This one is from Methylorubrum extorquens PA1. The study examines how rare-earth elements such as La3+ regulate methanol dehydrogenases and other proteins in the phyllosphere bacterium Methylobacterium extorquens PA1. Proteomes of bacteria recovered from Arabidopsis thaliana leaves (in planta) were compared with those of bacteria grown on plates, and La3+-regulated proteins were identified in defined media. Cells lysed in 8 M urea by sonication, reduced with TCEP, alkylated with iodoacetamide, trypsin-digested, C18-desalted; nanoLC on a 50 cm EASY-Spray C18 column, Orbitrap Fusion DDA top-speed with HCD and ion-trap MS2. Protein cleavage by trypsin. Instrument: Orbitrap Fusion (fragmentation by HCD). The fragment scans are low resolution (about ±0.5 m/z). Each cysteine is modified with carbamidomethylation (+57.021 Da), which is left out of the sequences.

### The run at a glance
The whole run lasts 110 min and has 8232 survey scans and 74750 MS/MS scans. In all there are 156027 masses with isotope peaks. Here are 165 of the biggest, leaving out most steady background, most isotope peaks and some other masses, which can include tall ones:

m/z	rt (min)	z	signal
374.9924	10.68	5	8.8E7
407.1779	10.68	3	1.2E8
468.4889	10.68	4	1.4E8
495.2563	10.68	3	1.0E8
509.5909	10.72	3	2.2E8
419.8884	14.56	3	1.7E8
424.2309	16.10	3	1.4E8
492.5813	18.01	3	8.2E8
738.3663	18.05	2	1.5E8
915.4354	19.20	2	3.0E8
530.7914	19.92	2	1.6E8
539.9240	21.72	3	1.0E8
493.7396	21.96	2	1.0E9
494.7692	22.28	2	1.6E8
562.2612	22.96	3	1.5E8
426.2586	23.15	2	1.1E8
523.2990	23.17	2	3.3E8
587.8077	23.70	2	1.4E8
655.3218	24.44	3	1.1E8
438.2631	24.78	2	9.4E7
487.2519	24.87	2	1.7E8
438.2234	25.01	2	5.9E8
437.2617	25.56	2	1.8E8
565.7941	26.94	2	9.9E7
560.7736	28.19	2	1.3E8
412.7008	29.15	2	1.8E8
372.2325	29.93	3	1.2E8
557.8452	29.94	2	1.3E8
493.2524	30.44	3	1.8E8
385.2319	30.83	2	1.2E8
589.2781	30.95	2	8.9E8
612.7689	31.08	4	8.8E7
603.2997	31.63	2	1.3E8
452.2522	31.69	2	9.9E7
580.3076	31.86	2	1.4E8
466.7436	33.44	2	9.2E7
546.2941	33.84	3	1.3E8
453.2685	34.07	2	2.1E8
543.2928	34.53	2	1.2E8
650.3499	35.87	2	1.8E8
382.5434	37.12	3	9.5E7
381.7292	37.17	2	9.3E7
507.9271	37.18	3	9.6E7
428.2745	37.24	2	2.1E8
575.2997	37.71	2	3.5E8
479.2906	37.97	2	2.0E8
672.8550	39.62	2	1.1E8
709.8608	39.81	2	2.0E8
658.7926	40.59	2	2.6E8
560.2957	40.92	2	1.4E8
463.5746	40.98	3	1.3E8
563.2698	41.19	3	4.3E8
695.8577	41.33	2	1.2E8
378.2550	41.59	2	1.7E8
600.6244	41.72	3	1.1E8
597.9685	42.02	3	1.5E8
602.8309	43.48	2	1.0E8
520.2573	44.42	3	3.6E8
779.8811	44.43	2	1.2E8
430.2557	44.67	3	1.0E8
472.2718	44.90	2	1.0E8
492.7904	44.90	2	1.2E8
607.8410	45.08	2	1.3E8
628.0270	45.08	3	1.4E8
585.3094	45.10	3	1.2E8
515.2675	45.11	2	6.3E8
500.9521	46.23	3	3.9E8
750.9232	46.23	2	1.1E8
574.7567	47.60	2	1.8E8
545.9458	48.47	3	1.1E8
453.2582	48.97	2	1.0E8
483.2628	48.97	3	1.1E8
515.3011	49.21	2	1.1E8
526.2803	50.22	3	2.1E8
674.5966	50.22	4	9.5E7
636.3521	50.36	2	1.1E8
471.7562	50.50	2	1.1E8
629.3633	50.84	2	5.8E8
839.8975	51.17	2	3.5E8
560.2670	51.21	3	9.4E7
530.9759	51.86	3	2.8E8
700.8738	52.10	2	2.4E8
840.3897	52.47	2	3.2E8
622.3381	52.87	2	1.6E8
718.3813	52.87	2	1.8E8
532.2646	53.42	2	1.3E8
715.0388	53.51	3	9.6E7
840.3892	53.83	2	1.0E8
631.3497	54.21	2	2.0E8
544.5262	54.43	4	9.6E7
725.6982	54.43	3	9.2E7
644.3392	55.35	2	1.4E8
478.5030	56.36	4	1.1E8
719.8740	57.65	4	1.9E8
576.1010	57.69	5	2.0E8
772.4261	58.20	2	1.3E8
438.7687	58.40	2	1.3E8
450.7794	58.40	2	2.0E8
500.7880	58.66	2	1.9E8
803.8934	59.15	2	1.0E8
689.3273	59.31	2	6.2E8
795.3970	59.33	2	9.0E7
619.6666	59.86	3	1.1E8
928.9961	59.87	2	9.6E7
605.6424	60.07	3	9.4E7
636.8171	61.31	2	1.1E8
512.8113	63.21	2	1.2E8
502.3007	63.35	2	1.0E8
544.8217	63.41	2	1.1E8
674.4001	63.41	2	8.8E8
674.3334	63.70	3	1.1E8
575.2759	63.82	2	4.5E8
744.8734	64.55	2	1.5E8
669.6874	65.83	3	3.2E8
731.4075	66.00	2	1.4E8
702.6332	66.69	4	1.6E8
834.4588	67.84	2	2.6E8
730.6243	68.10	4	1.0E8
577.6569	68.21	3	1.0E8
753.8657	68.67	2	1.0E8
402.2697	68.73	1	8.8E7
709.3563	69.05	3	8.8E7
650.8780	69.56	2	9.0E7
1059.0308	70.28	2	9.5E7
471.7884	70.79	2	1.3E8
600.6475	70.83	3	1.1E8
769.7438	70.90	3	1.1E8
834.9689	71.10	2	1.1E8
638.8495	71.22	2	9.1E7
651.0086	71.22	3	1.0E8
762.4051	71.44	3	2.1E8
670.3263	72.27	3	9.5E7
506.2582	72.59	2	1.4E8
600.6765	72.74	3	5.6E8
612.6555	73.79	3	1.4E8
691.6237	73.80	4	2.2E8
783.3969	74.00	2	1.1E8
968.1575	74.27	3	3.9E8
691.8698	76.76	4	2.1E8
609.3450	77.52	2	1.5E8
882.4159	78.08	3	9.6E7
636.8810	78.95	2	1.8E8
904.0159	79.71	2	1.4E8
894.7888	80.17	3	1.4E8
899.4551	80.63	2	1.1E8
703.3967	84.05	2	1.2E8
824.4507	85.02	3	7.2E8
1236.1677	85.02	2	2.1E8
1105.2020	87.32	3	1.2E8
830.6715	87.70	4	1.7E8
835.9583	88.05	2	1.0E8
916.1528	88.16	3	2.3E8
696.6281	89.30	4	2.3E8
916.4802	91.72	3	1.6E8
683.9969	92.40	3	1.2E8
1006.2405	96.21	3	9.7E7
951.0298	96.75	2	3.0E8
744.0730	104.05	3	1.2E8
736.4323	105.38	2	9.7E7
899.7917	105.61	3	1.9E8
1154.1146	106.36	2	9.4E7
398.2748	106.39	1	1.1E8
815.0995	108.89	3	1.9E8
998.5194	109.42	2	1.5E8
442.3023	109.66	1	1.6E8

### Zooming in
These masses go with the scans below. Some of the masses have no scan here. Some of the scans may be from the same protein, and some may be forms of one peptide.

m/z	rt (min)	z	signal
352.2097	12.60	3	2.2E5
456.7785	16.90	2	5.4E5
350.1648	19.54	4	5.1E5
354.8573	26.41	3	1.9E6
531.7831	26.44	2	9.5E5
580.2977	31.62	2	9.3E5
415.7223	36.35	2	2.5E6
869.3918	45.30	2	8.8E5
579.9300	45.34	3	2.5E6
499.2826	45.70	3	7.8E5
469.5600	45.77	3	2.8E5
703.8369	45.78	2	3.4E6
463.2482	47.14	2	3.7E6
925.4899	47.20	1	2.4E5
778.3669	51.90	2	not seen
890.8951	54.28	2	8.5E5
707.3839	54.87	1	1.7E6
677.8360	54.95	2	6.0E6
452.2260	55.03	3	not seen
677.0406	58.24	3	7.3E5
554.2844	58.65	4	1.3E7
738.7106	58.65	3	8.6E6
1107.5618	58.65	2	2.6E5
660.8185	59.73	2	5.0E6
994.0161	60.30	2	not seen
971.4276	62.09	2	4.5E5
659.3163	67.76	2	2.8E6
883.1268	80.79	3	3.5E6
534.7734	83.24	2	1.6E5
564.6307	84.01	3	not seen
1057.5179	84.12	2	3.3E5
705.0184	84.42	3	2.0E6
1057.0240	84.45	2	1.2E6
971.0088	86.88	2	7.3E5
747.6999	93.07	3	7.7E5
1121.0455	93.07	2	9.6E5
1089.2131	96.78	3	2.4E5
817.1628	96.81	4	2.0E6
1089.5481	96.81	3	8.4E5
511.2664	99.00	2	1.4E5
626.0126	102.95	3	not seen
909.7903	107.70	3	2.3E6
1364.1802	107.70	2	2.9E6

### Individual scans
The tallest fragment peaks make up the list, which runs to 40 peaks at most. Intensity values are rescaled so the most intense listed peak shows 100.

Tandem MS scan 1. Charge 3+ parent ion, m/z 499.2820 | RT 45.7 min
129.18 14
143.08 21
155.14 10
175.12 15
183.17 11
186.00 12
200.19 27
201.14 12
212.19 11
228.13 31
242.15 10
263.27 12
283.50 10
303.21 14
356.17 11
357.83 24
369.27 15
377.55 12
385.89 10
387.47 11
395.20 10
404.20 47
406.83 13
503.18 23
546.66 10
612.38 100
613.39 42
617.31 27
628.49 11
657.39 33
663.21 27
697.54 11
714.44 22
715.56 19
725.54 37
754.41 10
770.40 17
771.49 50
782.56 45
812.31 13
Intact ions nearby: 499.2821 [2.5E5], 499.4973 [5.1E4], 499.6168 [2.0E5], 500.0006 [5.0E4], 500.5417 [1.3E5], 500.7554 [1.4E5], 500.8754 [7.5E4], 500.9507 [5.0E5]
Possible sequences:
* NRIDLIGPNVTGAR | secure
Protein: Glycine betaine ABC transporter substrate-binding protein (KEC54_21060, A0AAX3WBN3, Methylorubrum extorquens)
Explained peaks:
175.12 → y1
228.13 → y2-H2O
303.21 → y3
356.17 → a3
357.83 → y7++
404.20 → y4
503.18 → y5
612.38 → b5
617.31 → y6
714.44 → y7
725.54 → b6
771.49 → y8
782.56 → b7

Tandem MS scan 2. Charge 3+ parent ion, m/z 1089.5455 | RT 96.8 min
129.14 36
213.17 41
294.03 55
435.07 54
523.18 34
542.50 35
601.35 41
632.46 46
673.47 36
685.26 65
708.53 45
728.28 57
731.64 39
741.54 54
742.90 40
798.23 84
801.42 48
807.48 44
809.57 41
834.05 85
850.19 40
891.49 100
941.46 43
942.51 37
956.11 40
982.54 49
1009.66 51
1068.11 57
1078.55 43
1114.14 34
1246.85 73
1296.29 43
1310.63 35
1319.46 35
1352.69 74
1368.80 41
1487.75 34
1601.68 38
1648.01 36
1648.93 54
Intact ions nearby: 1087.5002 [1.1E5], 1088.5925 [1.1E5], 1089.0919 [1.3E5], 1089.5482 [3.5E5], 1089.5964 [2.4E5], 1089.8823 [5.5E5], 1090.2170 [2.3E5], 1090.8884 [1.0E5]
Possible sequences:
* YGVDKPDLRN(deam)PLIIADVTDEFADDAVEFK | favoured
Protein: Aspartate--tRNA(Asp/Asn) ligase (aspS, B7KN33, Methylorubrum extorquens), if the peptide is right
Explained peaks:
294.03 → y2
435.07 → b4
685.26 → b12++
708.53 → y6
742.90 → b20+++
798.23 → b14++
834.05 → b15++
891.49 → b16++
941.46 → b17++
1246.85 → y22++
1352.69 → y24++

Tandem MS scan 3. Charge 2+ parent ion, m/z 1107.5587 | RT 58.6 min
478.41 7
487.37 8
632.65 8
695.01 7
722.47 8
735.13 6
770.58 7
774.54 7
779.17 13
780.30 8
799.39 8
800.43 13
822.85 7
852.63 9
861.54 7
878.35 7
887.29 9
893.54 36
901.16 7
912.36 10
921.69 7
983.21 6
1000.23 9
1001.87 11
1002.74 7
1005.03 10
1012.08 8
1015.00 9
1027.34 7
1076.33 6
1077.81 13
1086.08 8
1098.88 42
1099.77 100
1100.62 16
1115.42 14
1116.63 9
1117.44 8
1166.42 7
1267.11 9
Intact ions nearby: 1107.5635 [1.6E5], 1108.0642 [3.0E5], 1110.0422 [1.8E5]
Possible sequences:
* NSIDIDREGDTYIVHLPTR | probable
Protein: SPOR domain-containing protein (BK022_16450, A0A1S1P7B6, Methylorubrum extorquens)
Explained peaks:
722.47 → y6
779.17 → y13++
1000.23 → b9
1098.88 → p-H2O++
1099.77 → y9
1100.62 → y9 M+1
1115.42 → b10

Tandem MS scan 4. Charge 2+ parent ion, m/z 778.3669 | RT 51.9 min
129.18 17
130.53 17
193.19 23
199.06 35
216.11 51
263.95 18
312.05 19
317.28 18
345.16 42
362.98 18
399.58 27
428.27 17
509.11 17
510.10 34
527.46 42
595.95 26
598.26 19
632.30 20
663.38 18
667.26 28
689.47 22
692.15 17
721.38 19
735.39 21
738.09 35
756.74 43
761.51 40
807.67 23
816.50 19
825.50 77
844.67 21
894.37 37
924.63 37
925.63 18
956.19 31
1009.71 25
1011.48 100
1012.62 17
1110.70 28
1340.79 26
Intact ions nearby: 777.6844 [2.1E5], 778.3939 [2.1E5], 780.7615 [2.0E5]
Possible sequences:
* SQETVSVEADFTSR | secure
Protein: SPOR domain-containing protein (BK022_16450, A0A1S1P7B6, Methylorubrum extorquens)
Explained peaks:
199.06 → b2-NH3
216.11 → b2
317.28 → a3
345.16 → b3
362.98 → y3
428.27 → b4-H2O
510.10 → y4
527.46 → b5-H2O
632.30 → b6
825.50 → y7
924.63 → y8
925.63 → y8 M+1
1011.48 → y9
1012.62 → y9 M+1
1110.70 → y10
1340.79 → y12

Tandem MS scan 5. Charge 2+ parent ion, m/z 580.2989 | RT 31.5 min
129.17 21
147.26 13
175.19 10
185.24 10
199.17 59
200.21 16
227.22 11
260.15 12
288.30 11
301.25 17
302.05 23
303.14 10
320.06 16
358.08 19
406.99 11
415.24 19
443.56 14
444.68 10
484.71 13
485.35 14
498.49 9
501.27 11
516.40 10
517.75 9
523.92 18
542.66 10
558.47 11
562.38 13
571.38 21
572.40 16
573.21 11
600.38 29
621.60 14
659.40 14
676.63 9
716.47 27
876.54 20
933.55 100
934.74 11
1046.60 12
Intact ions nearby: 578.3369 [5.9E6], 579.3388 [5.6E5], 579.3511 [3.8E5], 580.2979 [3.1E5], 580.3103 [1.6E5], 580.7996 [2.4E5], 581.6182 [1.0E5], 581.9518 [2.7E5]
Possible sequences:
* ILGCGSSGGVPR | secure
Protein: Putative metal-dependent hydrolase (TK0001_1260, A0A2N9AKU0, Methylorubrum extorquens)
Explained peaks:
175.19 → y1
199.17 → a2
227.22 → b2
485.35 → y5
501.27 → b5
523.92 → y11++
571.38 → p-H2O++
572.40 → y6
659.40 → y7
716.47 → y8
876.54 → y9
933.55 → y10
934.74 → y10 M+1
1046.60 → y11

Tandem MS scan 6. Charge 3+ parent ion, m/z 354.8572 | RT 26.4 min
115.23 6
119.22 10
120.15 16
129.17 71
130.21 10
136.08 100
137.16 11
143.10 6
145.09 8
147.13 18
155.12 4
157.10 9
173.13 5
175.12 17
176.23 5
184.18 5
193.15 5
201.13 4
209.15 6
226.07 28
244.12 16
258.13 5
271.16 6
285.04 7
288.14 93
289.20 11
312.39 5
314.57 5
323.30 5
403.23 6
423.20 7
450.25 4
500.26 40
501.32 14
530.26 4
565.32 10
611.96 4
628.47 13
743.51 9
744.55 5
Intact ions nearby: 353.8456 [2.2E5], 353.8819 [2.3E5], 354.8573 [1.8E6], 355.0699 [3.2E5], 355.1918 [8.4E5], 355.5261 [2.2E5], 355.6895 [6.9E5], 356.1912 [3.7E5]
Possible sequences:
* YGVDKPDLR | secure
Protein: Aspartate--tRNA(Asp/Asn) ligase (aspS, B7KN33, Methylorubrum extorquens)
Explained peaks:
136.08 → imm. Y
157.10 → y1-H2O
175.12 → y1
193.15 → a2
209.15 → b4-H2O++
271.16 → y2-NH3
288.14 → y2
403.23 → y3
450.25 → y8++
500.26 → y4
501.32 → y4 M+1
628.47 → y5
743.51 → y6
744.55 → y6 M+1

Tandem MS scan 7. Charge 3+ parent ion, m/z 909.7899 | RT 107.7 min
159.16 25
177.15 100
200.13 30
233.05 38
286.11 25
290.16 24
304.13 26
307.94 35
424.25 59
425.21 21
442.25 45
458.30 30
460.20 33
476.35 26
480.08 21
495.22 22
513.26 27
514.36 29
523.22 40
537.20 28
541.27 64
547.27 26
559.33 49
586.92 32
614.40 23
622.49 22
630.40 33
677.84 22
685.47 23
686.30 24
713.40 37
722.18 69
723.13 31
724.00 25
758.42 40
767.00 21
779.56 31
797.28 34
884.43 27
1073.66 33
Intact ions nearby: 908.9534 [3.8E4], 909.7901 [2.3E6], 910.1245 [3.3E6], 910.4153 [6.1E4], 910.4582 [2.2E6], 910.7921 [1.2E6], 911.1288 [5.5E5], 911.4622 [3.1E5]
Possible sequences:
* VSATTVAQSLDVAQALTQAGYTATAMTG | probable
Protein: Heavy metal transporter (BK022_06545, A0A1S1PBE3, Methylorubrum extorquens)
Explained peaks:
159.16 → a2
177.15 → y2
290.16 → y3-H2O
442.25 → b5-H2O
460.20 → b5
480.08 → b10++ or y5
541.27 → b6-H2O
559.33 → b6
622.49 → b13++
630.40 → b7
677.84 → b14-H2O++ or b14-NH3++
686.30 → b14++
722.18 → b15++
758.42 → b8
1073.66 → b11

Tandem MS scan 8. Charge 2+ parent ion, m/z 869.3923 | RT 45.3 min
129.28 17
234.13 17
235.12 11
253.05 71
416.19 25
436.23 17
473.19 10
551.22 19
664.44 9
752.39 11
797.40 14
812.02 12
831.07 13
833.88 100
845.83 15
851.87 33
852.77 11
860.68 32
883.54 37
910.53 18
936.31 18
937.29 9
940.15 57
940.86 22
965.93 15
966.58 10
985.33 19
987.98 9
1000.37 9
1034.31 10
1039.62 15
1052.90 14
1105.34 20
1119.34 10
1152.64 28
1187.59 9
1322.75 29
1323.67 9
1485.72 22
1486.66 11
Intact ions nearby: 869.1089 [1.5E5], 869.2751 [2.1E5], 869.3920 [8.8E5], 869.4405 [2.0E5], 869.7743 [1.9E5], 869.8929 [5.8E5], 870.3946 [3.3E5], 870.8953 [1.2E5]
Possible sequences:
* DHYGLTQCVIDSDSK | secure
Protein: Aspartate--tRNA(Asp/Asn) ligase (aspS, B7KN33, Methylorubrum extorquens)
Explained peaks:
234.13 → y2
253.05 → b2
416.19 → b3
436.23 → y4
473.19 → b4
551.22 → y5
664.44 → y6
797.40 → b7-H2O
812.02 → y14++
860.68 → p-H2O++
1152.64 → y10
1187.59 → b10
1322.75 → y12
1323.67 → y12 M+1
1485.72 → y13

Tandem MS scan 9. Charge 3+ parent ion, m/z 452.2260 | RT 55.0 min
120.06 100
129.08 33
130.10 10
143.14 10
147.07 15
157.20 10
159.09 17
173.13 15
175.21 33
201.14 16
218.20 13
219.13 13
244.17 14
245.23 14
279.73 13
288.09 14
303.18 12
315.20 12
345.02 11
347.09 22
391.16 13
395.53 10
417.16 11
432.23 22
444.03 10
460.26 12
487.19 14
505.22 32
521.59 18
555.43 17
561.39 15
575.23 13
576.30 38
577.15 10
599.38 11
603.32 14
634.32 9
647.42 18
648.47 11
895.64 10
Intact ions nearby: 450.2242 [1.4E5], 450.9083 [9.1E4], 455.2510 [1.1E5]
Possible sequences:
* AGDAVFFAAGTEAK | secure
Protein: Aspartate--tRNA(Asp/Asn) ligase (aspS, B7KN33, Methylorubrum extorquens)
Explained peaks:
120.06 → imm. F
129.08 → b2
147.07 → y1
201.14 → y2-NH3
218.20 → y2
244.17 → b3
315.20 → b4
347.09 → y3
487.19 → y5-H2O
505.22 → y5
561.39 → b6
576.30 → y6
577.15 → y6 M+1
647.42 → y7

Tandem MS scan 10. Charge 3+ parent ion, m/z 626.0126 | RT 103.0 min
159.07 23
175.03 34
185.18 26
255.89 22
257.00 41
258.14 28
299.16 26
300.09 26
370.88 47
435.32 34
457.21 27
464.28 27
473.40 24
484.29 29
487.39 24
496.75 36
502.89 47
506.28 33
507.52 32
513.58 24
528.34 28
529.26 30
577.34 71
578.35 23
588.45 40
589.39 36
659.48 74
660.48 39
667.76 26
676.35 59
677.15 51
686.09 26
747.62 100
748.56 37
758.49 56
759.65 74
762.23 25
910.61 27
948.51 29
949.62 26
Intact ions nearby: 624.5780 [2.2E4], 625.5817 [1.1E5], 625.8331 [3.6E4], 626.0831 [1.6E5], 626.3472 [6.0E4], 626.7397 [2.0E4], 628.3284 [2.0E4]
Possible sequences:
* LAYVEWADAVVATNILK | probable
Protein: Glycine betaine ABC transporter substrate-binding protein (KEC54_21060, A0AAX3WBN3, Methylorubrum extorquens)
Explained peaks:
159.07 → imm. W
185.18 → b2
487.39 → y4
513.58 → y10-H2O++
588.45 → y5
659.48 → y6
660.48 → y6 M+1
758.49 → y7
762.23 → b6
910.61 → y9-H2O
948.51 → b8

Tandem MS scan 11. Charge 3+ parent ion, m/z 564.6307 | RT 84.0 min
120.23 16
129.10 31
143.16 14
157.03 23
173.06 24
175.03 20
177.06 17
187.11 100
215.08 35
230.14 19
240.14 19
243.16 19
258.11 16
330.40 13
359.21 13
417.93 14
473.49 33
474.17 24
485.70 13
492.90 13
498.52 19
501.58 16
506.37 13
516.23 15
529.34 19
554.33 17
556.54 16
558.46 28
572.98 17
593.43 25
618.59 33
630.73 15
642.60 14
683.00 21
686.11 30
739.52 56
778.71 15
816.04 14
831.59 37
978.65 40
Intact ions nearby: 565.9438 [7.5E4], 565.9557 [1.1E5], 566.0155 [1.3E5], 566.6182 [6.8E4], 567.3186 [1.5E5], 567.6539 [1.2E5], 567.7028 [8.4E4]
Possible sequences:
* DVLEEKFGGMLNALR | secure
Protein: Aspartate--tRNA(Asp/Asn) ligase (aspS, B7KN33, Methylorubrum extorquens)
Explained peaks:
120.23 → imm. F
175.03 → y1
187.11 → a2
215.08 → b2
359.21 → y3
473.49 → y4
618.59 → y11++
683.00 → y12++
739.52 → y13++
831.59 → y8
978.65 → y9

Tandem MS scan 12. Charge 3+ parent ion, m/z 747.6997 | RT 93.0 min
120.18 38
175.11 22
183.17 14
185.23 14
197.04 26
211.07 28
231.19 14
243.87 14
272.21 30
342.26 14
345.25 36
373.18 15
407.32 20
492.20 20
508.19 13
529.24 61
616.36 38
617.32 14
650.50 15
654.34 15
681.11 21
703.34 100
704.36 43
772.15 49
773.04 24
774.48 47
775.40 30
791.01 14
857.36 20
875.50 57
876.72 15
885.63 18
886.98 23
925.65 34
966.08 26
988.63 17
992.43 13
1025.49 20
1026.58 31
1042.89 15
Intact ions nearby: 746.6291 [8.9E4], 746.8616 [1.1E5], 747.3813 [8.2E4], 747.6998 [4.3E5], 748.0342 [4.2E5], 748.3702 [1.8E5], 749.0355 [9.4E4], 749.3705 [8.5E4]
Possible sequences:
* EGGFFEFQTPILTASSPEGAR | secure
Protein: Aspartate--tRNA(Asp/Asn) ligase (aspS, B7KN33, Methylorubrum extorquens)
Explained peaks:
120.18 → imm. F
175.11 → y1
373.18 → b4-H2O
529.24 → y5
616.36 → y6
617.32 → y6 M+1
650.50 → y13++
703.34 → y7
704.36 → y7 M+1
774.48 → y8
775.40 → y8 M+1
857.36 → y9-H2O or b16++
875.50 → y9
988.63 → y10

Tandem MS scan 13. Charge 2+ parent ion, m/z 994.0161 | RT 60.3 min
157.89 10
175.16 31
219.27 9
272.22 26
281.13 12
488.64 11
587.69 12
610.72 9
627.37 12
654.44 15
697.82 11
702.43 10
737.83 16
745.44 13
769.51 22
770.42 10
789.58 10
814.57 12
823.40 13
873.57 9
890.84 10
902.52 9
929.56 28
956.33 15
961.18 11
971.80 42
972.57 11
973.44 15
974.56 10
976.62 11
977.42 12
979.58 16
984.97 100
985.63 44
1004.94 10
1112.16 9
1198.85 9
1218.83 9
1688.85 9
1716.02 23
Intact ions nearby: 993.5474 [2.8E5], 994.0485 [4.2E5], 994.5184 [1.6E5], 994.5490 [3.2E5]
Possible sequences: no reliable match

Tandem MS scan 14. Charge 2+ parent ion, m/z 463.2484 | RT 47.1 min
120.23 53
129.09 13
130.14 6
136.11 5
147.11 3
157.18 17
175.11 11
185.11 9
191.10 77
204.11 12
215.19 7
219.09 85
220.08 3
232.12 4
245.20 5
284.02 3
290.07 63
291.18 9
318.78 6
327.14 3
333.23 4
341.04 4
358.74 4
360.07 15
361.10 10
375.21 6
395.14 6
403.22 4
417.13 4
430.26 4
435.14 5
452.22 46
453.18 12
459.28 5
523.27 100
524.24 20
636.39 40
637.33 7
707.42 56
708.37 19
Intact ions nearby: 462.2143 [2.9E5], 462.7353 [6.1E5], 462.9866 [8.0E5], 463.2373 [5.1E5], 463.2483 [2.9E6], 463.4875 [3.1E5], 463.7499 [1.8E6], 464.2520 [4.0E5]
Possible sequences:
* AFAIAGYGR | secure
Protein: Aspartate--tRNA(Asp/Asn) ligase (aspS, B7KN33, Methylorubrum extorquens)
Explained peaks:
120.23 → imm. F
136.11 → imm. Y
157.18 → y1-H2O
175.11 → y1
191.10 → a2
215.19 → y2-NH3
219.09 → b2
232.12 → y2
290.07 → b3
318.78 → y6++
375.21 → a4
395.14 → y3
403.22 → b4
435.14 → y4-NH3
452.22 → y4
453.18 → y4 M+1
523.27 → y5
524.24 → y5 M+1
636.39 → y6
637.33 → y6 M+1
707.42 → y7
708.37 → y7 M+1

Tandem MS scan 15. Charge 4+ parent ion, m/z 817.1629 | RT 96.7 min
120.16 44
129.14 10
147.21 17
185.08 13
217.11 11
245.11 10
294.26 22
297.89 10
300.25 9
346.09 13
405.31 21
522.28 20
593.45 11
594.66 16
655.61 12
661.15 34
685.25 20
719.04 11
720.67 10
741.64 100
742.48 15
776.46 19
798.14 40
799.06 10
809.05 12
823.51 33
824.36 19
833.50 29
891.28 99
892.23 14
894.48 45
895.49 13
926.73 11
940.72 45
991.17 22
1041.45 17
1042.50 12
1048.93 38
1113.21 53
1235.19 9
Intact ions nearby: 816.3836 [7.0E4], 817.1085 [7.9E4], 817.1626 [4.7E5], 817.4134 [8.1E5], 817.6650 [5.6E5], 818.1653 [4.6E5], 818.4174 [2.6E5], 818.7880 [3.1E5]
Possible sequences:
* YGVDKPDLRNPLIIADVTDEFADDAVEFK | secure
Protein: Aspartate--tRNA(Asp/Asn) ligase (aspS, B7KN33, Methylorubrum extorquens)
Explained peaks:
120.16 → imm. F
129.14 → y1-H2O
147.21 → y1
294.26 → y2
405.31 → y3-H2O
522.28 → y4
593.45 → y5
594.66 → b16+++
661.15 → b18+++
685.25 → b12++
741.64 → b13++
798.14 → b14++
823.51 → y7
824.36 → y7 M+1
833.50 → b15++
891.28 → b16++
894.48 → y8
895.49 → y8 M+1
940.72 → b17++
991.17 → b18++
1041.45 → y9
1042.50 → y9 M+1
1048.93 → b19++
1113.21 → b20++

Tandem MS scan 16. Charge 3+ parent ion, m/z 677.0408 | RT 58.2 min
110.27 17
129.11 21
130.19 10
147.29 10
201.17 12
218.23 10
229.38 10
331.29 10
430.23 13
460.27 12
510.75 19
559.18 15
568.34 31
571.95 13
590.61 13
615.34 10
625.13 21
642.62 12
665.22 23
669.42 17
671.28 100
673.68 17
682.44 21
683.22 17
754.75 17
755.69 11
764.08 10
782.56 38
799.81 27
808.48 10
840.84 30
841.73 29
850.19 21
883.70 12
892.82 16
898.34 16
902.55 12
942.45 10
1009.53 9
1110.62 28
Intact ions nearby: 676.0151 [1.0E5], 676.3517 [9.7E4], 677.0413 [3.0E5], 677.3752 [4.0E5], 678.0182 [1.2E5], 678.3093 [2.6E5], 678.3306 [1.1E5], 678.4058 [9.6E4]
Possible sequences:
* RAILTNLHTDLDYATLAK | secure
Protein: Putative metal-dependent hydrolase (TK0001_1260, A0A2N9AKU0, Methylorubrum extorquens)
Explained peaks:
110.27 → imm. H
129.11 → a1 or y1-H2O
147.29 → y1
201.17 → y2-NH3
218.23 → y2
331.29 → y3
460.27 → b8++
510.75 → b9++
568.34 → b10++
625.13 → b11++ or y17+++
669.42 → b6
671.28 → p-H2O+++
673.68 → b12-H2O++
682.44 → b12++
764.08 → b13++
782.56 → b7
799.81 → b14++
840.84 → b15-H2O++
850.19 → b15++
902.55 → b8-NH3
942.45 → b17++
1009.53 → y9
1110.62 → y10

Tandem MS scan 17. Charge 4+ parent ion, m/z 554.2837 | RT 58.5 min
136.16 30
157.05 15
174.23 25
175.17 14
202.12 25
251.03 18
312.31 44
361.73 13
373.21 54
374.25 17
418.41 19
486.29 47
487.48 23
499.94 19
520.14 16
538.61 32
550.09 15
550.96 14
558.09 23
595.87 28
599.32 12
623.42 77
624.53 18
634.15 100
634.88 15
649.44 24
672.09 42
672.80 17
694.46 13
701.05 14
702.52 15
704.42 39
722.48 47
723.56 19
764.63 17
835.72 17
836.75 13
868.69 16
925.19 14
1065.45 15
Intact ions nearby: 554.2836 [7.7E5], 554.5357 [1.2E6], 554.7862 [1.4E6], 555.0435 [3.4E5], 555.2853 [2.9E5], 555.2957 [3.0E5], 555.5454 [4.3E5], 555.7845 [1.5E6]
Possible sequences:
* NSIDIDREGDTYIVHLPTR | secure
Protein: SPOR domain-containing protein (BK022_16450, A0A1S1P7B6, Methylorubrum extorquens)
Explained peaks:
136.16 → imm. Y
175.17 → y1
202.12 → b2
312.31 → y5++
373.21 → y3
374.25 → y3 M+1
418.41 → y7++
486.29 → y4
499.94 → y8++
558.09 → y14+++ or b10++
595.87 → y15+++
623.42 → y5
624.53 → y5 M+1
634.15 → y16+++
672.09 → y17+++
701.05 → y12++ or y18+++
704.42 → y6-H2O
722.48 → y6
723.56 → y6 M+1

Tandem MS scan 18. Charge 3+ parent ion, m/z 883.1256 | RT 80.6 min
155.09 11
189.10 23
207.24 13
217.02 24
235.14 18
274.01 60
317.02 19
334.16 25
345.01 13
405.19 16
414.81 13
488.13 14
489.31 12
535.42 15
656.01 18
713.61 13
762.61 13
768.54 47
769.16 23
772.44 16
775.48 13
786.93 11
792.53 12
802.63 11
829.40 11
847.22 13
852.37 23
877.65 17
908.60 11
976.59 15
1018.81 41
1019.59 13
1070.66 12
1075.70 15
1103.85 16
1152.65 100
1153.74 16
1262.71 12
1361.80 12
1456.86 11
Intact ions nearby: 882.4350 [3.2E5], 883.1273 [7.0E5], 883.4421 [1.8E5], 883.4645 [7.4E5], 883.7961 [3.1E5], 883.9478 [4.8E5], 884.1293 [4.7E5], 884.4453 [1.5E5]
Possible sequences:
* SEGAPGLGYIVFEEEGGALTGKGPIAK | probable
Protein: Aspartate--tRNA(Asp/Asn) ligase (aspS, B7KN33, Methylorubrum extorquens)
Explained peaks:
189.10 → a2
217.02 → b2
274.01 → b3
345.01 → b4
535.42 → y12++ or y16+++
768.54 → y23+++
802.63 → y16++
847.22 → b17++
852.37 → y17++
908.60 → y18++
1018.81 → y20++
1103.85 → y22++
1456.86 → y15

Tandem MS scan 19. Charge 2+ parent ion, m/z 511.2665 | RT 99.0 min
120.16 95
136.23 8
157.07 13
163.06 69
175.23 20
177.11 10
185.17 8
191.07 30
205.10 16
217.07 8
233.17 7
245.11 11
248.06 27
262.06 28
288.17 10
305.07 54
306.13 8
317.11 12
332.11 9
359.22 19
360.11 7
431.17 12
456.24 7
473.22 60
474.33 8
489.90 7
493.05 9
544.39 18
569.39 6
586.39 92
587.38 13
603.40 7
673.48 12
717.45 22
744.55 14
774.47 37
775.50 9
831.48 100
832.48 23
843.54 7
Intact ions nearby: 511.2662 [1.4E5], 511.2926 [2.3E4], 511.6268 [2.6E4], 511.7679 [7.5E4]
Against scan 11, the neutral mass is about 670.35 Da lighter. The peaks in common include scan 11's y1, y3, y4 and y8.
Possible sequences:
* (carb)-FGGMLNALR | probable
Protein: Aspartate--tRNA(Asp/Asn) ligase (aspS, B7KN33, Methylorubrum extorquens)
Explained peaks:
120.16 → imm. F
157.07 → y1-H2O
163.06 → a1
175.23 → y1
191.07 → b1
248.06 → b2
288.17 → y2
305.07 → b3
359.22 → y3
456.24 → y4-NH3
473.22 → y4
474.33 → y4 M+1
569.39 → y5-NH3
586.39 → y5
587.38 → y5 M+1
717.45 → y6
774.47 → y7
775.50 → y7 M+1
831.48 → y8
832.48 → y8 M+1

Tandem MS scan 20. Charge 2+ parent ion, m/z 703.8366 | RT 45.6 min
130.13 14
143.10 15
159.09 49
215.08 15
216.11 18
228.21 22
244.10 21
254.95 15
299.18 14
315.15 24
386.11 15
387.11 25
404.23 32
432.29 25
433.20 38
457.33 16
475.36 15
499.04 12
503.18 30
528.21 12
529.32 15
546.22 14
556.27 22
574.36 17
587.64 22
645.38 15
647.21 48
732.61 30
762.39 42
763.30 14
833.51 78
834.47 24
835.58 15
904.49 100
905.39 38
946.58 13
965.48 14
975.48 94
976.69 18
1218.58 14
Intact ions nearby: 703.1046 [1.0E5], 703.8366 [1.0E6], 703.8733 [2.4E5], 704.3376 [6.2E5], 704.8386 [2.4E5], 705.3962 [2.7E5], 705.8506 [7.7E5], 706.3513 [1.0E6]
Possible sequences:
* STGWAAADTLGSNR | secure
Protein: SPOR domain-containing protein (BK022_16450, A0A1S1P7B6, Methylorubrum extorquens)
Explained peaks:
159.09 → imm. W
228.21 → b3-H2O
404.23 → a4
432.29 → b4
433.20 → y4
475.36 → a5
503.18 → b5
528.21 → y5-H2O
529.32 → y5-NH3
546.22 → y5 or a6
556.27 → b6-H2O
574.36 → b6
645.38 → b7
647.21 → y6
762.39 → y7
763.30 → y7 M+1
833.51 → y8
834.47 → y8 M+1
904.49 → y9
905.39 → y9 M+1
946.58 → a10
975.48 → y10
1218.58 → y12

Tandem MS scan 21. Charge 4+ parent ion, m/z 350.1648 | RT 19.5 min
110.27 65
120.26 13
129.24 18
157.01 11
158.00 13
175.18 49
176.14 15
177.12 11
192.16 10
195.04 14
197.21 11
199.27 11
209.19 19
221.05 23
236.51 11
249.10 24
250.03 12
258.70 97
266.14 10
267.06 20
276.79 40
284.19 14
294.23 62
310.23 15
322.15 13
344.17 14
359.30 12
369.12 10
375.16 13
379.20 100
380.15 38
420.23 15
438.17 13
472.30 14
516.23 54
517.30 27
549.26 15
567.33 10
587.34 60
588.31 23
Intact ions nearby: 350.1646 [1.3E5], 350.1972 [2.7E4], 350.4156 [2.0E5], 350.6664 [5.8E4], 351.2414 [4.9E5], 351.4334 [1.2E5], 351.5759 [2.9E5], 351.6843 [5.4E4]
Possible sequences:
* MEHGNEIAHGFR | secure
Protein: Putative metal-dependent hydrolase (TK0001_1260, A0A2N9AKU0, Methylorubrum extorquens)
Explained peaks:
110.27 → imm. H
120.26 → imm. F
175.18 → y1
258.70 → y4++
294.23 → y5++
322.15 → y2
379.20 → y3
472.30 → y8++
516.23 → y4
587.34 → y5
588.31 → y5 M+1

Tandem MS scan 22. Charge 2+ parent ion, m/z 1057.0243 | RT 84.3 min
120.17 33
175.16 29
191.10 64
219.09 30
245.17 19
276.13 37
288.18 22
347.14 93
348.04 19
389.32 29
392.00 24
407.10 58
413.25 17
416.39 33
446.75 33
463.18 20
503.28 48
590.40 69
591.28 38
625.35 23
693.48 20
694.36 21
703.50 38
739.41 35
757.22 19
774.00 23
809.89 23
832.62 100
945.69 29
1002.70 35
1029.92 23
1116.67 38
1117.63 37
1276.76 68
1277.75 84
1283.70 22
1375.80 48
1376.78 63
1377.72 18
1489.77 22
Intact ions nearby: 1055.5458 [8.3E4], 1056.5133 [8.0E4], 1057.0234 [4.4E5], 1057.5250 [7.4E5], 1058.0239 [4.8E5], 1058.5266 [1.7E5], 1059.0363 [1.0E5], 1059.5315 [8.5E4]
Possible sequences:
* AFQYDIVCNGIELSSGAIR | secure
Protein: Aspartate--tRNA(Asp/Asn) ligase (aspS, B7KN33, Methylorubrum extorquens)
Explained peaks:
120.17 → imm. F
175.16 → y1
191.10 → a2
219.09 → b2
288.18 → y2
347.14 → b3
416.39 → y4
503.28 → y5
590.40 → y6
625.35 → b5
703.50 → y7
832.62 → y8
945.69 → y9
1002.70 → y10
1116.67 → y11
1276.76 → y12
1375.80 → y13

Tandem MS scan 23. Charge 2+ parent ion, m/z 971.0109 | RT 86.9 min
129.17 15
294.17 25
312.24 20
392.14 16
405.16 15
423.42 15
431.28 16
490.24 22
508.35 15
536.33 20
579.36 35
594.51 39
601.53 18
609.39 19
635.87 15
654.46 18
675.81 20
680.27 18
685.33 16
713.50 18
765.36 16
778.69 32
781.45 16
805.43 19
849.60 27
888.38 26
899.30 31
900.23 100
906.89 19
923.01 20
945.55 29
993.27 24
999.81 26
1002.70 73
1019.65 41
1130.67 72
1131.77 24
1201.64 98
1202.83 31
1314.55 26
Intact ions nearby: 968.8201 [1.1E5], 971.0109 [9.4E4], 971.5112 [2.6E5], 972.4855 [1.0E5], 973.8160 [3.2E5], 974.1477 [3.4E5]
Possible sequences:
* ADEPLTIAGAGGPIVADAFR | probable
Protein: Putative metal-dependent hydrolase (TK0001_1260, A0A2N9AKU0, Methylorubrum extorquens)
Explained peaks:
490.24 → y4-H2O
508.35 → y4 or b5-H2O
579.36 → y5
601.53 → y13++
609.39 → b6-H2O
888.38 → y8
945.55 → y9
1002.70 → y10
1130.67 → y12
1131.77 → y12 M+1
1201.64 → y13
1202.83 → y13 M+1

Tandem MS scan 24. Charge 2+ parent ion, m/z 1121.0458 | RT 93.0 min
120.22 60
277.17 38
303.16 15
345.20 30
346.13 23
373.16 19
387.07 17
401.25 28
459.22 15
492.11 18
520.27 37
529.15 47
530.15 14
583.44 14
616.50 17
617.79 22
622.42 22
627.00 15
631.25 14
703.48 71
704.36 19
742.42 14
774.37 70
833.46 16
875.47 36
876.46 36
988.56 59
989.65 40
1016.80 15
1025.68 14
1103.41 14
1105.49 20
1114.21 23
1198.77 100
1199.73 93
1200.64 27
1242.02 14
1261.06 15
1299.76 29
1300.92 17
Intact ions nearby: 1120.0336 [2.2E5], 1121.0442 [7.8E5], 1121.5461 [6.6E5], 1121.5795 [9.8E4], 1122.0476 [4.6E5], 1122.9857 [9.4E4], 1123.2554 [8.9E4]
Same neutral mass as scan 12, in a different charge state and at about the same time. The peaks in common include that scan's y5, y6, y7, y8, y9 and y10.
Possible sequences:
* EGGFFEFQTPILTASSPEGAR | probable
Protein: Aspartate--tRNA(Asp/Asn) ligase (aspS, B7KN33, Methylorubrum extorquens)
Explained peaks:
120.22 → imm. F
303.16 → y3
373.16 → b4-H2O
520.27 → b5-H2O
529.15 → y5
530.15 → y5 M+1
616.50 → y6
703.48 → y7
704.36 → y7 M+1
774.37 → y8
875.47 → y9
988.56 → y10
989.65 → y10 M+1
1025.68 → b9-H2O
1198.77 → y12
1199.73 → y12 M+1
1299.76 → y13
1300.92 → y13 M+1

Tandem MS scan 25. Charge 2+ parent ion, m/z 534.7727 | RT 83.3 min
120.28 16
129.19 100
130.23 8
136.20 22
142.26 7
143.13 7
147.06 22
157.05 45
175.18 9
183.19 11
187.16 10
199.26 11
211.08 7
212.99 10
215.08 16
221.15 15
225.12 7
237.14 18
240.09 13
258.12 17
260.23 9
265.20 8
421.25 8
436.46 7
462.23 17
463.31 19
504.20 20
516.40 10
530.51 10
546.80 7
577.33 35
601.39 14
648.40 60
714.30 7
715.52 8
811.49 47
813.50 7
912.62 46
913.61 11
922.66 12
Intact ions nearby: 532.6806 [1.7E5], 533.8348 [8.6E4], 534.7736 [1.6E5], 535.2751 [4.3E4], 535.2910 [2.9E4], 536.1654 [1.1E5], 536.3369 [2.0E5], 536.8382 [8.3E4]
Possible sequences:
* (carb)-ITYADAMLK | probable
Protein: Aspartate--tRNA(Asp/Asn) ligase (aspS, B7KN33, Methylorubrum extorquens)
Explained peaks:
129.19 → a1
136.20 → imm. Y
147.06 → y1
157.05 → b1
240.09 → b2-H2O
258.12 → b2
260.23 → y2
421.25 → b3
462.23 → y4
577.33 → y5
648.40 → y6
811.49 → y7
912.62 → y8
913.61 → y8 M+1
922.66 → b8

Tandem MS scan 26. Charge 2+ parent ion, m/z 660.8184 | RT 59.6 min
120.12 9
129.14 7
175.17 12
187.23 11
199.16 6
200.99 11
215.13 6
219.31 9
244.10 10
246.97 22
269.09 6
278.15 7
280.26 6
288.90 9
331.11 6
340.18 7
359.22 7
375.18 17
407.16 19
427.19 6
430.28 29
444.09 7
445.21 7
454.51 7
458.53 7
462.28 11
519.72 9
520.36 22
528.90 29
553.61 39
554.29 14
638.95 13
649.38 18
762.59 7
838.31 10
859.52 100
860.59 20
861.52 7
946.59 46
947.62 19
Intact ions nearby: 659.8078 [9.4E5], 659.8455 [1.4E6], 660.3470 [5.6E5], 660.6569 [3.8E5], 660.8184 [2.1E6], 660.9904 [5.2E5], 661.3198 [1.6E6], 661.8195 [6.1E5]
Possible sequences:
* MDQSPIELTMR | secure
Protein: Heavy metal transporter (BK022_06545, A0A1S1PBE3, Methylorubrum extorquens)
Explained peaks:
175.17 → y1
375.18 → b3
407.16 → y3
430.28 → y7++
444.09 → b4-H2O
445.21 → b4-NH3
462.28 → b4
520.36 → y4
528.90 → y9-H2O++
649.38 → y5
762.59 → y6
859.52 → y7
860.59 → y7 M+1
946.59 → y8
947.62 → y8 M+1

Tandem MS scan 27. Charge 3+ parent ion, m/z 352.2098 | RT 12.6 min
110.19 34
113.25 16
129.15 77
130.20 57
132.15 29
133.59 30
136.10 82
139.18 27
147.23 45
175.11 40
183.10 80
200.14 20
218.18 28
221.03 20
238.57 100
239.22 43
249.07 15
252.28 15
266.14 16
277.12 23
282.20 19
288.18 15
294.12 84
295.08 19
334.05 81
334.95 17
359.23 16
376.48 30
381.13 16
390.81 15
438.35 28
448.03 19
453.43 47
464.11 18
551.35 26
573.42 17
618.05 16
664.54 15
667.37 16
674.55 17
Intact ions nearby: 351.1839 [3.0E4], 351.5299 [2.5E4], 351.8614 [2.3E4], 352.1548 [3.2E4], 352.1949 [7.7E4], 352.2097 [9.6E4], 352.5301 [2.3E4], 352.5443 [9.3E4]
Possible sequences:
* RHPILGYAK | secure
Protein: Peptidase M23B (TK0001_5153, A0A2N9AWS1, Methylorubrum extorquens)
Explained peaks:
110.19 → imm. H
129.15 → a1 or y1-H2O
136.10 → imm. Y
147.23 → y1
200.14 → y2-H2O
218.18 → y2
266.14 → a2
277.12 → b2-NH3
294.12 → b2
381.13 → y3 or y7++
438.35 → y4
551.35 → y5
664.54 → y6
674.55 → b6

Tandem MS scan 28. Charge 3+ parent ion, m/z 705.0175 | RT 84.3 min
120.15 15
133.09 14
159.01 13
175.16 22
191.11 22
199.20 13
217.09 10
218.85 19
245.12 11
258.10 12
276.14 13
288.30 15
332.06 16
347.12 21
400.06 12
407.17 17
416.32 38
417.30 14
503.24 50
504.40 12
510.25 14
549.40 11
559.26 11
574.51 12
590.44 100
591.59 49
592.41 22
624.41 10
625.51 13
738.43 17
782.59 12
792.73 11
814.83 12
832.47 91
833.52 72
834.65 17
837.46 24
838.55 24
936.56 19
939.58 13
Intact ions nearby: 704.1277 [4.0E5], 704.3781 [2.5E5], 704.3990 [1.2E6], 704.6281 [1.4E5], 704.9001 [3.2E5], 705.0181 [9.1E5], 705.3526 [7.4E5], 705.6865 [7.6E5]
Same neutral mass as scan 22, in a different charge state and at about the same time. Recurring here: scan 22's b3, y1, y2, y4, y5, y6 and y8.
Possible sequences:
* AFQYDIVCNGIELSSGAIR | secure
Protein: Aspartate--tRNA(Asp/Asn) ligase (aspS, B7KN33, Methylorubrum extorquens)
Explained peaks:
120.15 → imm. F
175.16 → y1
191.11 → a2
288.30 → y2
347.12 → b3
416.32 → y4
417.30 → y4 M+1
503.24 → y5
504.40 → y5 M+1
510.25 → b4
559.26 → y11++
590.44 → y6
591.59 → y6 M+1
738.43 → b6
832.47 → y8
837.46 → b7

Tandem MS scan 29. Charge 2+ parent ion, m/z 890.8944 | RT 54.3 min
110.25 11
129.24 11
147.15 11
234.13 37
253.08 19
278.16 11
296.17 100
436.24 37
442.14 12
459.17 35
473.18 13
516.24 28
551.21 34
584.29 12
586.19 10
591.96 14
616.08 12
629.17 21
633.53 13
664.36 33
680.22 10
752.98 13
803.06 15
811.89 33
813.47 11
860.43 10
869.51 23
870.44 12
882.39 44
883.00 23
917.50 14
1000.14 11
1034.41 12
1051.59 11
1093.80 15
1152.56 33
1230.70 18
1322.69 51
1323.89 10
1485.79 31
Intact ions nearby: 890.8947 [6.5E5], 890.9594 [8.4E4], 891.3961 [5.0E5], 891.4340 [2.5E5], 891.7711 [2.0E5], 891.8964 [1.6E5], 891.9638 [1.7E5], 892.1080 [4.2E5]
Relative to scan 8, the neutral mass is about 43.00 Da heavier. Recurring here: scan 8's y2, y4, y5, y6, y10, y12, y13 and y14++. Moved by the same mass: scan 8's b2 to 296.17, b3 to 459.17, b4 to 516.24, b10 to 1230.70.
Possible sequences:
* (carb)-DHYGLTQCVIDSDSK | probable
Protein: Aspartate--tRNA(Asp/Asn) ligase (aspS, B7KN33, Methylorubrum extorquens)
Explained peaks:
110.25 → imm. H
147.15 → y1
234.13 → y2
278.16 → b2-H2O
296.17 → b2
436.24 → y4
442.14 → b3-NH3
459.17 → b3
516.24 → b4
551.21 → y5
616.08 → b10++
629.17 → b5
633.53 → y11++
664.36 → y6
803.06 → y14-H2O++
811.89 → y14++
1034.41 → y9-NH3
1051.59 → y9
1152.56 → y10
1230.70 → b10
1322.69 → y12
1323.89 → y12 M+1
1485.79 → y13

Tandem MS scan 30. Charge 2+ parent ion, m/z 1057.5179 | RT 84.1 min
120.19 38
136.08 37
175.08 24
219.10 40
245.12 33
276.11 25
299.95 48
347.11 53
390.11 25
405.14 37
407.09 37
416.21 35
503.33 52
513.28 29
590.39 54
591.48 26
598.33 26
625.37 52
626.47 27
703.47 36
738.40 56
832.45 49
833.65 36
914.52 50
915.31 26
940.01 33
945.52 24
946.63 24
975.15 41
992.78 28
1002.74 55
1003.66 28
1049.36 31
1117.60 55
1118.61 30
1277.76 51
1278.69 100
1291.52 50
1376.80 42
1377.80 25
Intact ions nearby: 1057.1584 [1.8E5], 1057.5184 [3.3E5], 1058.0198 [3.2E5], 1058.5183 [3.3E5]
Compared with scan 22, this peptide measures about 0.99 Da heavier. Shared peaks include scan 22's y1, y4, y5, y6, y7, y8, y9 and y10.
Possible sequences:
* AFQYDIVCN(deam)GIELSSGAIR | probable
Protein: Aspartate--tRNA(Asp/Asn) ligase (aspS, B7KN33, Methylorubrum extorquens)
Explained peaks:
120.19 → imm. F
136.08 → imm. Y
175.08 → y1
219.10 → b2
347.11 → b3
416.21 → y4
503.33 → y5
590.39 → y6
591.48 → y6 M+1
625.37 → b5
626.47 → b5 M+1
703.47 → y7
738.40 → b6
832.45 → y8
945.52 → y9
1002.74 → y10
1003.66 → y10 M+1
1049.36 → p-NH3++
1117.60 → y11
1118.61 → y11 M+1
1277.76 → y12
1376.80 → y13
1377.80 → y13 M+1

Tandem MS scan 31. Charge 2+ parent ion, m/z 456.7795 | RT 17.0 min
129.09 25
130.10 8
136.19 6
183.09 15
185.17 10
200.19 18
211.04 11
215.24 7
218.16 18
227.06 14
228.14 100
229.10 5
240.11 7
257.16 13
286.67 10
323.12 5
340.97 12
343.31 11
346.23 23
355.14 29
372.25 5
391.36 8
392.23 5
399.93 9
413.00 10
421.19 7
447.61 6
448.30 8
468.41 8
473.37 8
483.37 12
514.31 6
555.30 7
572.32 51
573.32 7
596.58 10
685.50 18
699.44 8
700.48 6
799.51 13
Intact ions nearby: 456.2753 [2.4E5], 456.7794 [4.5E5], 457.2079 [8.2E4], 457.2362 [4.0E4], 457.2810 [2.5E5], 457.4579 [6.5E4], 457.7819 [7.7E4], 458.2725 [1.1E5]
Possible sequences:
* LNLPEKKA | secure
Protein: Aspartate--tRNA(Asp/Asn) ligase (aspS, B7KN33, Methylorubrum extorquens)
Explained peaks:
200.19 → a2 or y2-H2O
211.04 → b2-NH3
218.16 → y2
228.14 → b2
286.67 → y5++
323.12 → b3-H2O
343.31 → y6++
346.23 → y3
391.36 → y7-H2O++
421.19 → b4-NH3
555.30 → y5-NH3
572.32 → y5
573.32 → y5 M+1
685.50 → y6
799.51 → y7

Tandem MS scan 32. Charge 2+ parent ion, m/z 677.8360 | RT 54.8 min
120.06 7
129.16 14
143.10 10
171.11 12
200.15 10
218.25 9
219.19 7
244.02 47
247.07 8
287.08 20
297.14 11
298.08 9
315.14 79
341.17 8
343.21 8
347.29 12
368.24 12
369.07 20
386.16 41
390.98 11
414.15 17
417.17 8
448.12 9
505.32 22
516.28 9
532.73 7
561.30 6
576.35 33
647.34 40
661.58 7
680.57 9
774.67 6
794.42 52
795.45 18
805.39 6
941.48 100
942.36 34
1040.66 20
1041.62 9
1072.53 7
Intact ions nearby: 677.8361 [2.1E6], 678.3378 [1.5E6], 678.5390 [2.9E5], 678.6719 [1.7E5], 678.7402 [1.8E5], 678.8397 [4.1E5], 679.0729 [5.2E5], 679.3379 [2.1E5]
The same neutral mass as scan 9, in a different charge state and at about the same time. Recurring here: scan 9's b3, b4, b6, y2, y3, y5, y6 and y7.
Possible sequences:
* AGDAVFFAAGTEAK | secure
Protein: Aspartate--tRNA(Asp/Asn) ligase (aspS, B7KN33, Methylorubrum extorquens)
Explained peaks:
120.06 → imm. F
129.16 → b2
200.15 → y2-H2O
218.25 → y2
244.02 → b3
287.08 → a4
297.14 → b4-H2O
315.14 → b4
347.29 → y3
386.16 → a5
414.15 → b5
448.12 → y4
505.32 → y5
561.30 → b6
576.35 → y6
647.34 → y7
794.42 → y8
795.45 → y8 M+1
941.48 → y9
942.36 → y9 M+1
1040.66 → y10
1041.62 → y10 M+1

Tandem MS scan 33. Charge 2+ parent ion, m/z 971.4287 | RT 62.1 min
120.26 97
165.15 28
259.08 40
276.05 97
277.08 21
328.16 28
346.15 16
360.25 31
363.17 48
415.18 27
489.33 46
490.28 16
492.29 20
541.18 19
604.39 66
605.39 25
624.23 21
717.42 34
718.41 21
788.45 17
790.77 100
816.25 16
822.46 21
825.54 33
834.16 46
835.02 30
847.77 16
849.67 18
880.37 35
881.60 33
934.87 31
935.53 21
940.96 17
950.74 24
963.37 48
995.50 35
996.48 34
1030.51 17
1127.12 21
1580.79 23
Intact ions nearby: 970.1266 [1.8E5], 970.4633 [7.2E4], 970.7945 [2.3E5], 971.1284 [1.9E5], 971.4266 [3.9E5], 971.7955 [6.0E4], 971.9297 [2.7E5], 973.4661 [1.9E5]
Possible sequences:
* FQSPDDGSIDYLDEQGR | secure
Protein: Peptidase M23B (TK0001_5153, A0A2N9AWS1, Methylorubrum extorquens)
Explained peaks:
259.08 → b2-NH3
276.05 → b2
346.15 → b3-NH3
360.25 → y3
363.17 → b3
489.33 → y4
490.28 → y4 M+1
604.39 → y5
605.39 → y5 M+1
717.42 → y6
790.77 → y14++
816.25 → b8-H2O
834.16 → y15++
880.37 → y7
963.37 → p-NH3++
995.50 → y8

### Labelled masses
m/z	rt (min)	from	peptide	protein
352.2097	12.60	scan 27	RHPILGYAK	Peptidase M23B (A0A2N9AWS1)
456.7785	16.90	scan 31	LNLPEKKA	aspS
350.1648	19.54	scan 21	MEHGNEIAHGFR	Putative metal-dependent hydrolase (A0A2N9AKU0)
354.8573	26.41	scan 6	YGVDKPDLR	aspS
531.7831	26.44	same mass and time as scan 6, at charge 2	YGVDKPDLR	aspS
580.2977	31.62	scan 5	ILGCGSSGGVPR	Putative metal-dependent hydrolase (A0A2N9AKU0)
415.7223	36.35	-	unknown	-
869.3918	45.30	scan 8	DHYGLTQCVIDSDSK	aspS
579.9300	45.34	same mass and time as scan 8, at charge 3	DHYGLTQCVIDSDSK	aspS
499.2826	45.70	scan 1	NRIDLIGPNVTGAR	Glycine betaine ABC transporter substrate-binding protein (A0AAX3WBN3)
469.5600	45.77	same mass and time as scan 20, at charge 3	STGWAAADTLGSNR	SPOR domain-containing protein (A0A1S1P7B6)
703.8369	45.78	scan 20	STGWAAADTLGSNR	SPOR domain-containing protein (A0A1S1P7B6)
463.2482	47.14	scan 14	AFAIAGYGR	aspS
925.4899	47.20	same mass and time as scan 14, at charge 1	AFAIAGYGR	aspS
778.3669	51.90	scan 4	SQETVSVEADFTSR	SPOR domain-containing protein (A0A1S1P7B6)
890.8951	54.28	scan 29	(carb)-DHYGLTQCVIDSDSK	aspS
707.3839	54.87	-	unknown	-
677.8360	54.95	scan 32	AGDAVFFAAGTEAK	aspS
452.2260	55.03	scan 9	AGDAVFFAAGTEAK	aspS
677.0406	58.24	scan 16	RAILTNLHTDLDYATLAK	Putative metal-dependent hydrolase (A0A2N9AKU0)
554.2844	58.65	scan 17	NSIDIDREGDTYIVHLPTR	SPOR domain-containing protein (A0A1S1P7B6)
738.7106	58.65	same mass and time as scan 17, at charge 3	NSIDIDREGDTYIVHLPTR	SPOR domain-containing protein (A0A1S1P7B6)
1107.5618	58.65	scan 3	NSIDIDREGDTYIVHLPTR	SPOR domain-containing protein (A0A1S1P7B6)
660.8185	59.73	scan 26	MDQSPIELTMR	Heavy metal transporter (A0A1S1PBE3)
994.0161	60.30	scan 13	unknown	-
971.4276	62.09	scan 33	FQSPDDGSIDYLDEQGR	Peptidase M23B (A0A2N9AWS1)
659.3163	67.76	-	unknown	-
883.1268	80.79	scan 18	SEGAPGLGYIVFEEEGGALTGKGPIAK	aspS
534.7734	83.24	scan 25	(carb)-ITYADAMLK	aspS
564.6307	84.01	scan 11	DVLEEKFGGMLNALR	aspS
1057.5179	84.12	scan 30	AFQYDIVCN(deam)GIELSSGAIR	aspS
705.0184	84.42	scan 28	AFQYDIVCNGIELSSGAIR	aspS
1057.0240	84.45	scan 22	AFQYDIVCNGIELSSGAIR	aspS
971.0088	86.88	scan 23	ADEPLTIAGAGGPIVADAFR	Putative metal-dependent hydrolase (A0A2N9AKU0)
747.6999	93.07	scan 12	EGGFFEFQTPILTASSPEGAR	aspS
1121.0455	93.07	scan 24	EGGFFEFQTPILTASSPEGAR	aspS
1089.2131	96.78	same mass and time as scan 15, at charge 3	YGVDKPDLRNPLIIADVTDEFADDAVEFK	aspS
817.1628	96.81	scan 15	YGVDKPDLRNPLIIADVTDEFADDAVEFK	aspS
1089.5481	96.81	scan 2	YGVDKPDLRN(deam)PLIIADVTDEFADDAVEFK (uncertain)	aspS, if the peptide is right
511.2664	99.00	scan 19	(carb)-FGGMLNALR	aspS
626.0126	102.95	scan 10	LAYVEWADAVVATNILK	Glycine betaine ABC transporter substrate-binding protein (A0AAX3WBN3)
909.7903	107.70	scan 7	VSATTVAQSLDVAQALTQAGYTATAMTG	Heavy metal transporter (A0A1S1PBE3)
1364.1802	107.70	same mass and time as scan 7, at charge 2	VSATTVAQSLDVAQALTQAGYTATAMTG	Heavy metal transporter (A0A1S1PBE3)

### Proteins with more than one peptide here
- Scans 1 and 10: 2 peptides of Glycine betaine ABC transporter substrate-binding protein (KEC54_21060, A0AAX3WBN3, Methylorubrum extorquens). These scans cover residues 28-44 and 94-107 of its 278 residues.
- Scans 3, 4, 17 and 20: 3 peptides of SPOR domain-containing protein (BK022_16450, A0A1S1P7B6, Methylorubrum extorquens). These scans cover residues 2-15, 33-51 and 73-86 of its 107 residues.
- Scans 5, 16, 21 and 23: 4 peptides of Putative metal-dependent hydrolase (TK0001_1260, A0A2N9AKU0, Methylorubrum extorquens). These scans cover residues 8-19, 148-179 and 236-253 of its 272 residues.
- Scans 6, 8, 9, 11, 12, 14, 15, 18, 19, 22, 24, 25, 28, 29, 30, 31 and 32: 12 peptides of Aspartate--tRNA(Asp/Asn) ligase (aspS, B7KN33, Methylorubrum extorquens). These scans cover residues 43-57, 158-178, 277-314, 351-377, 395-408, 485-503, 513-536 and 597-604 of its 604 residues. Scan 2 may belong here too.
- Scans 7 and 26: 2 peptides of Heavy metal transporter (BK022_06545, A0A1S1PBE3, Methylorubrum extorquens). These scans cover residues 1-11 and 46-73 of its 73 residues.
- Scans 27 and 33: 2 peptides of Peptidase M23B (TK0001_5153, A0A2N9AWS1, Methylorubrum extorquens). These scans cover residues 506-522 and 546-554 of its 697 residues.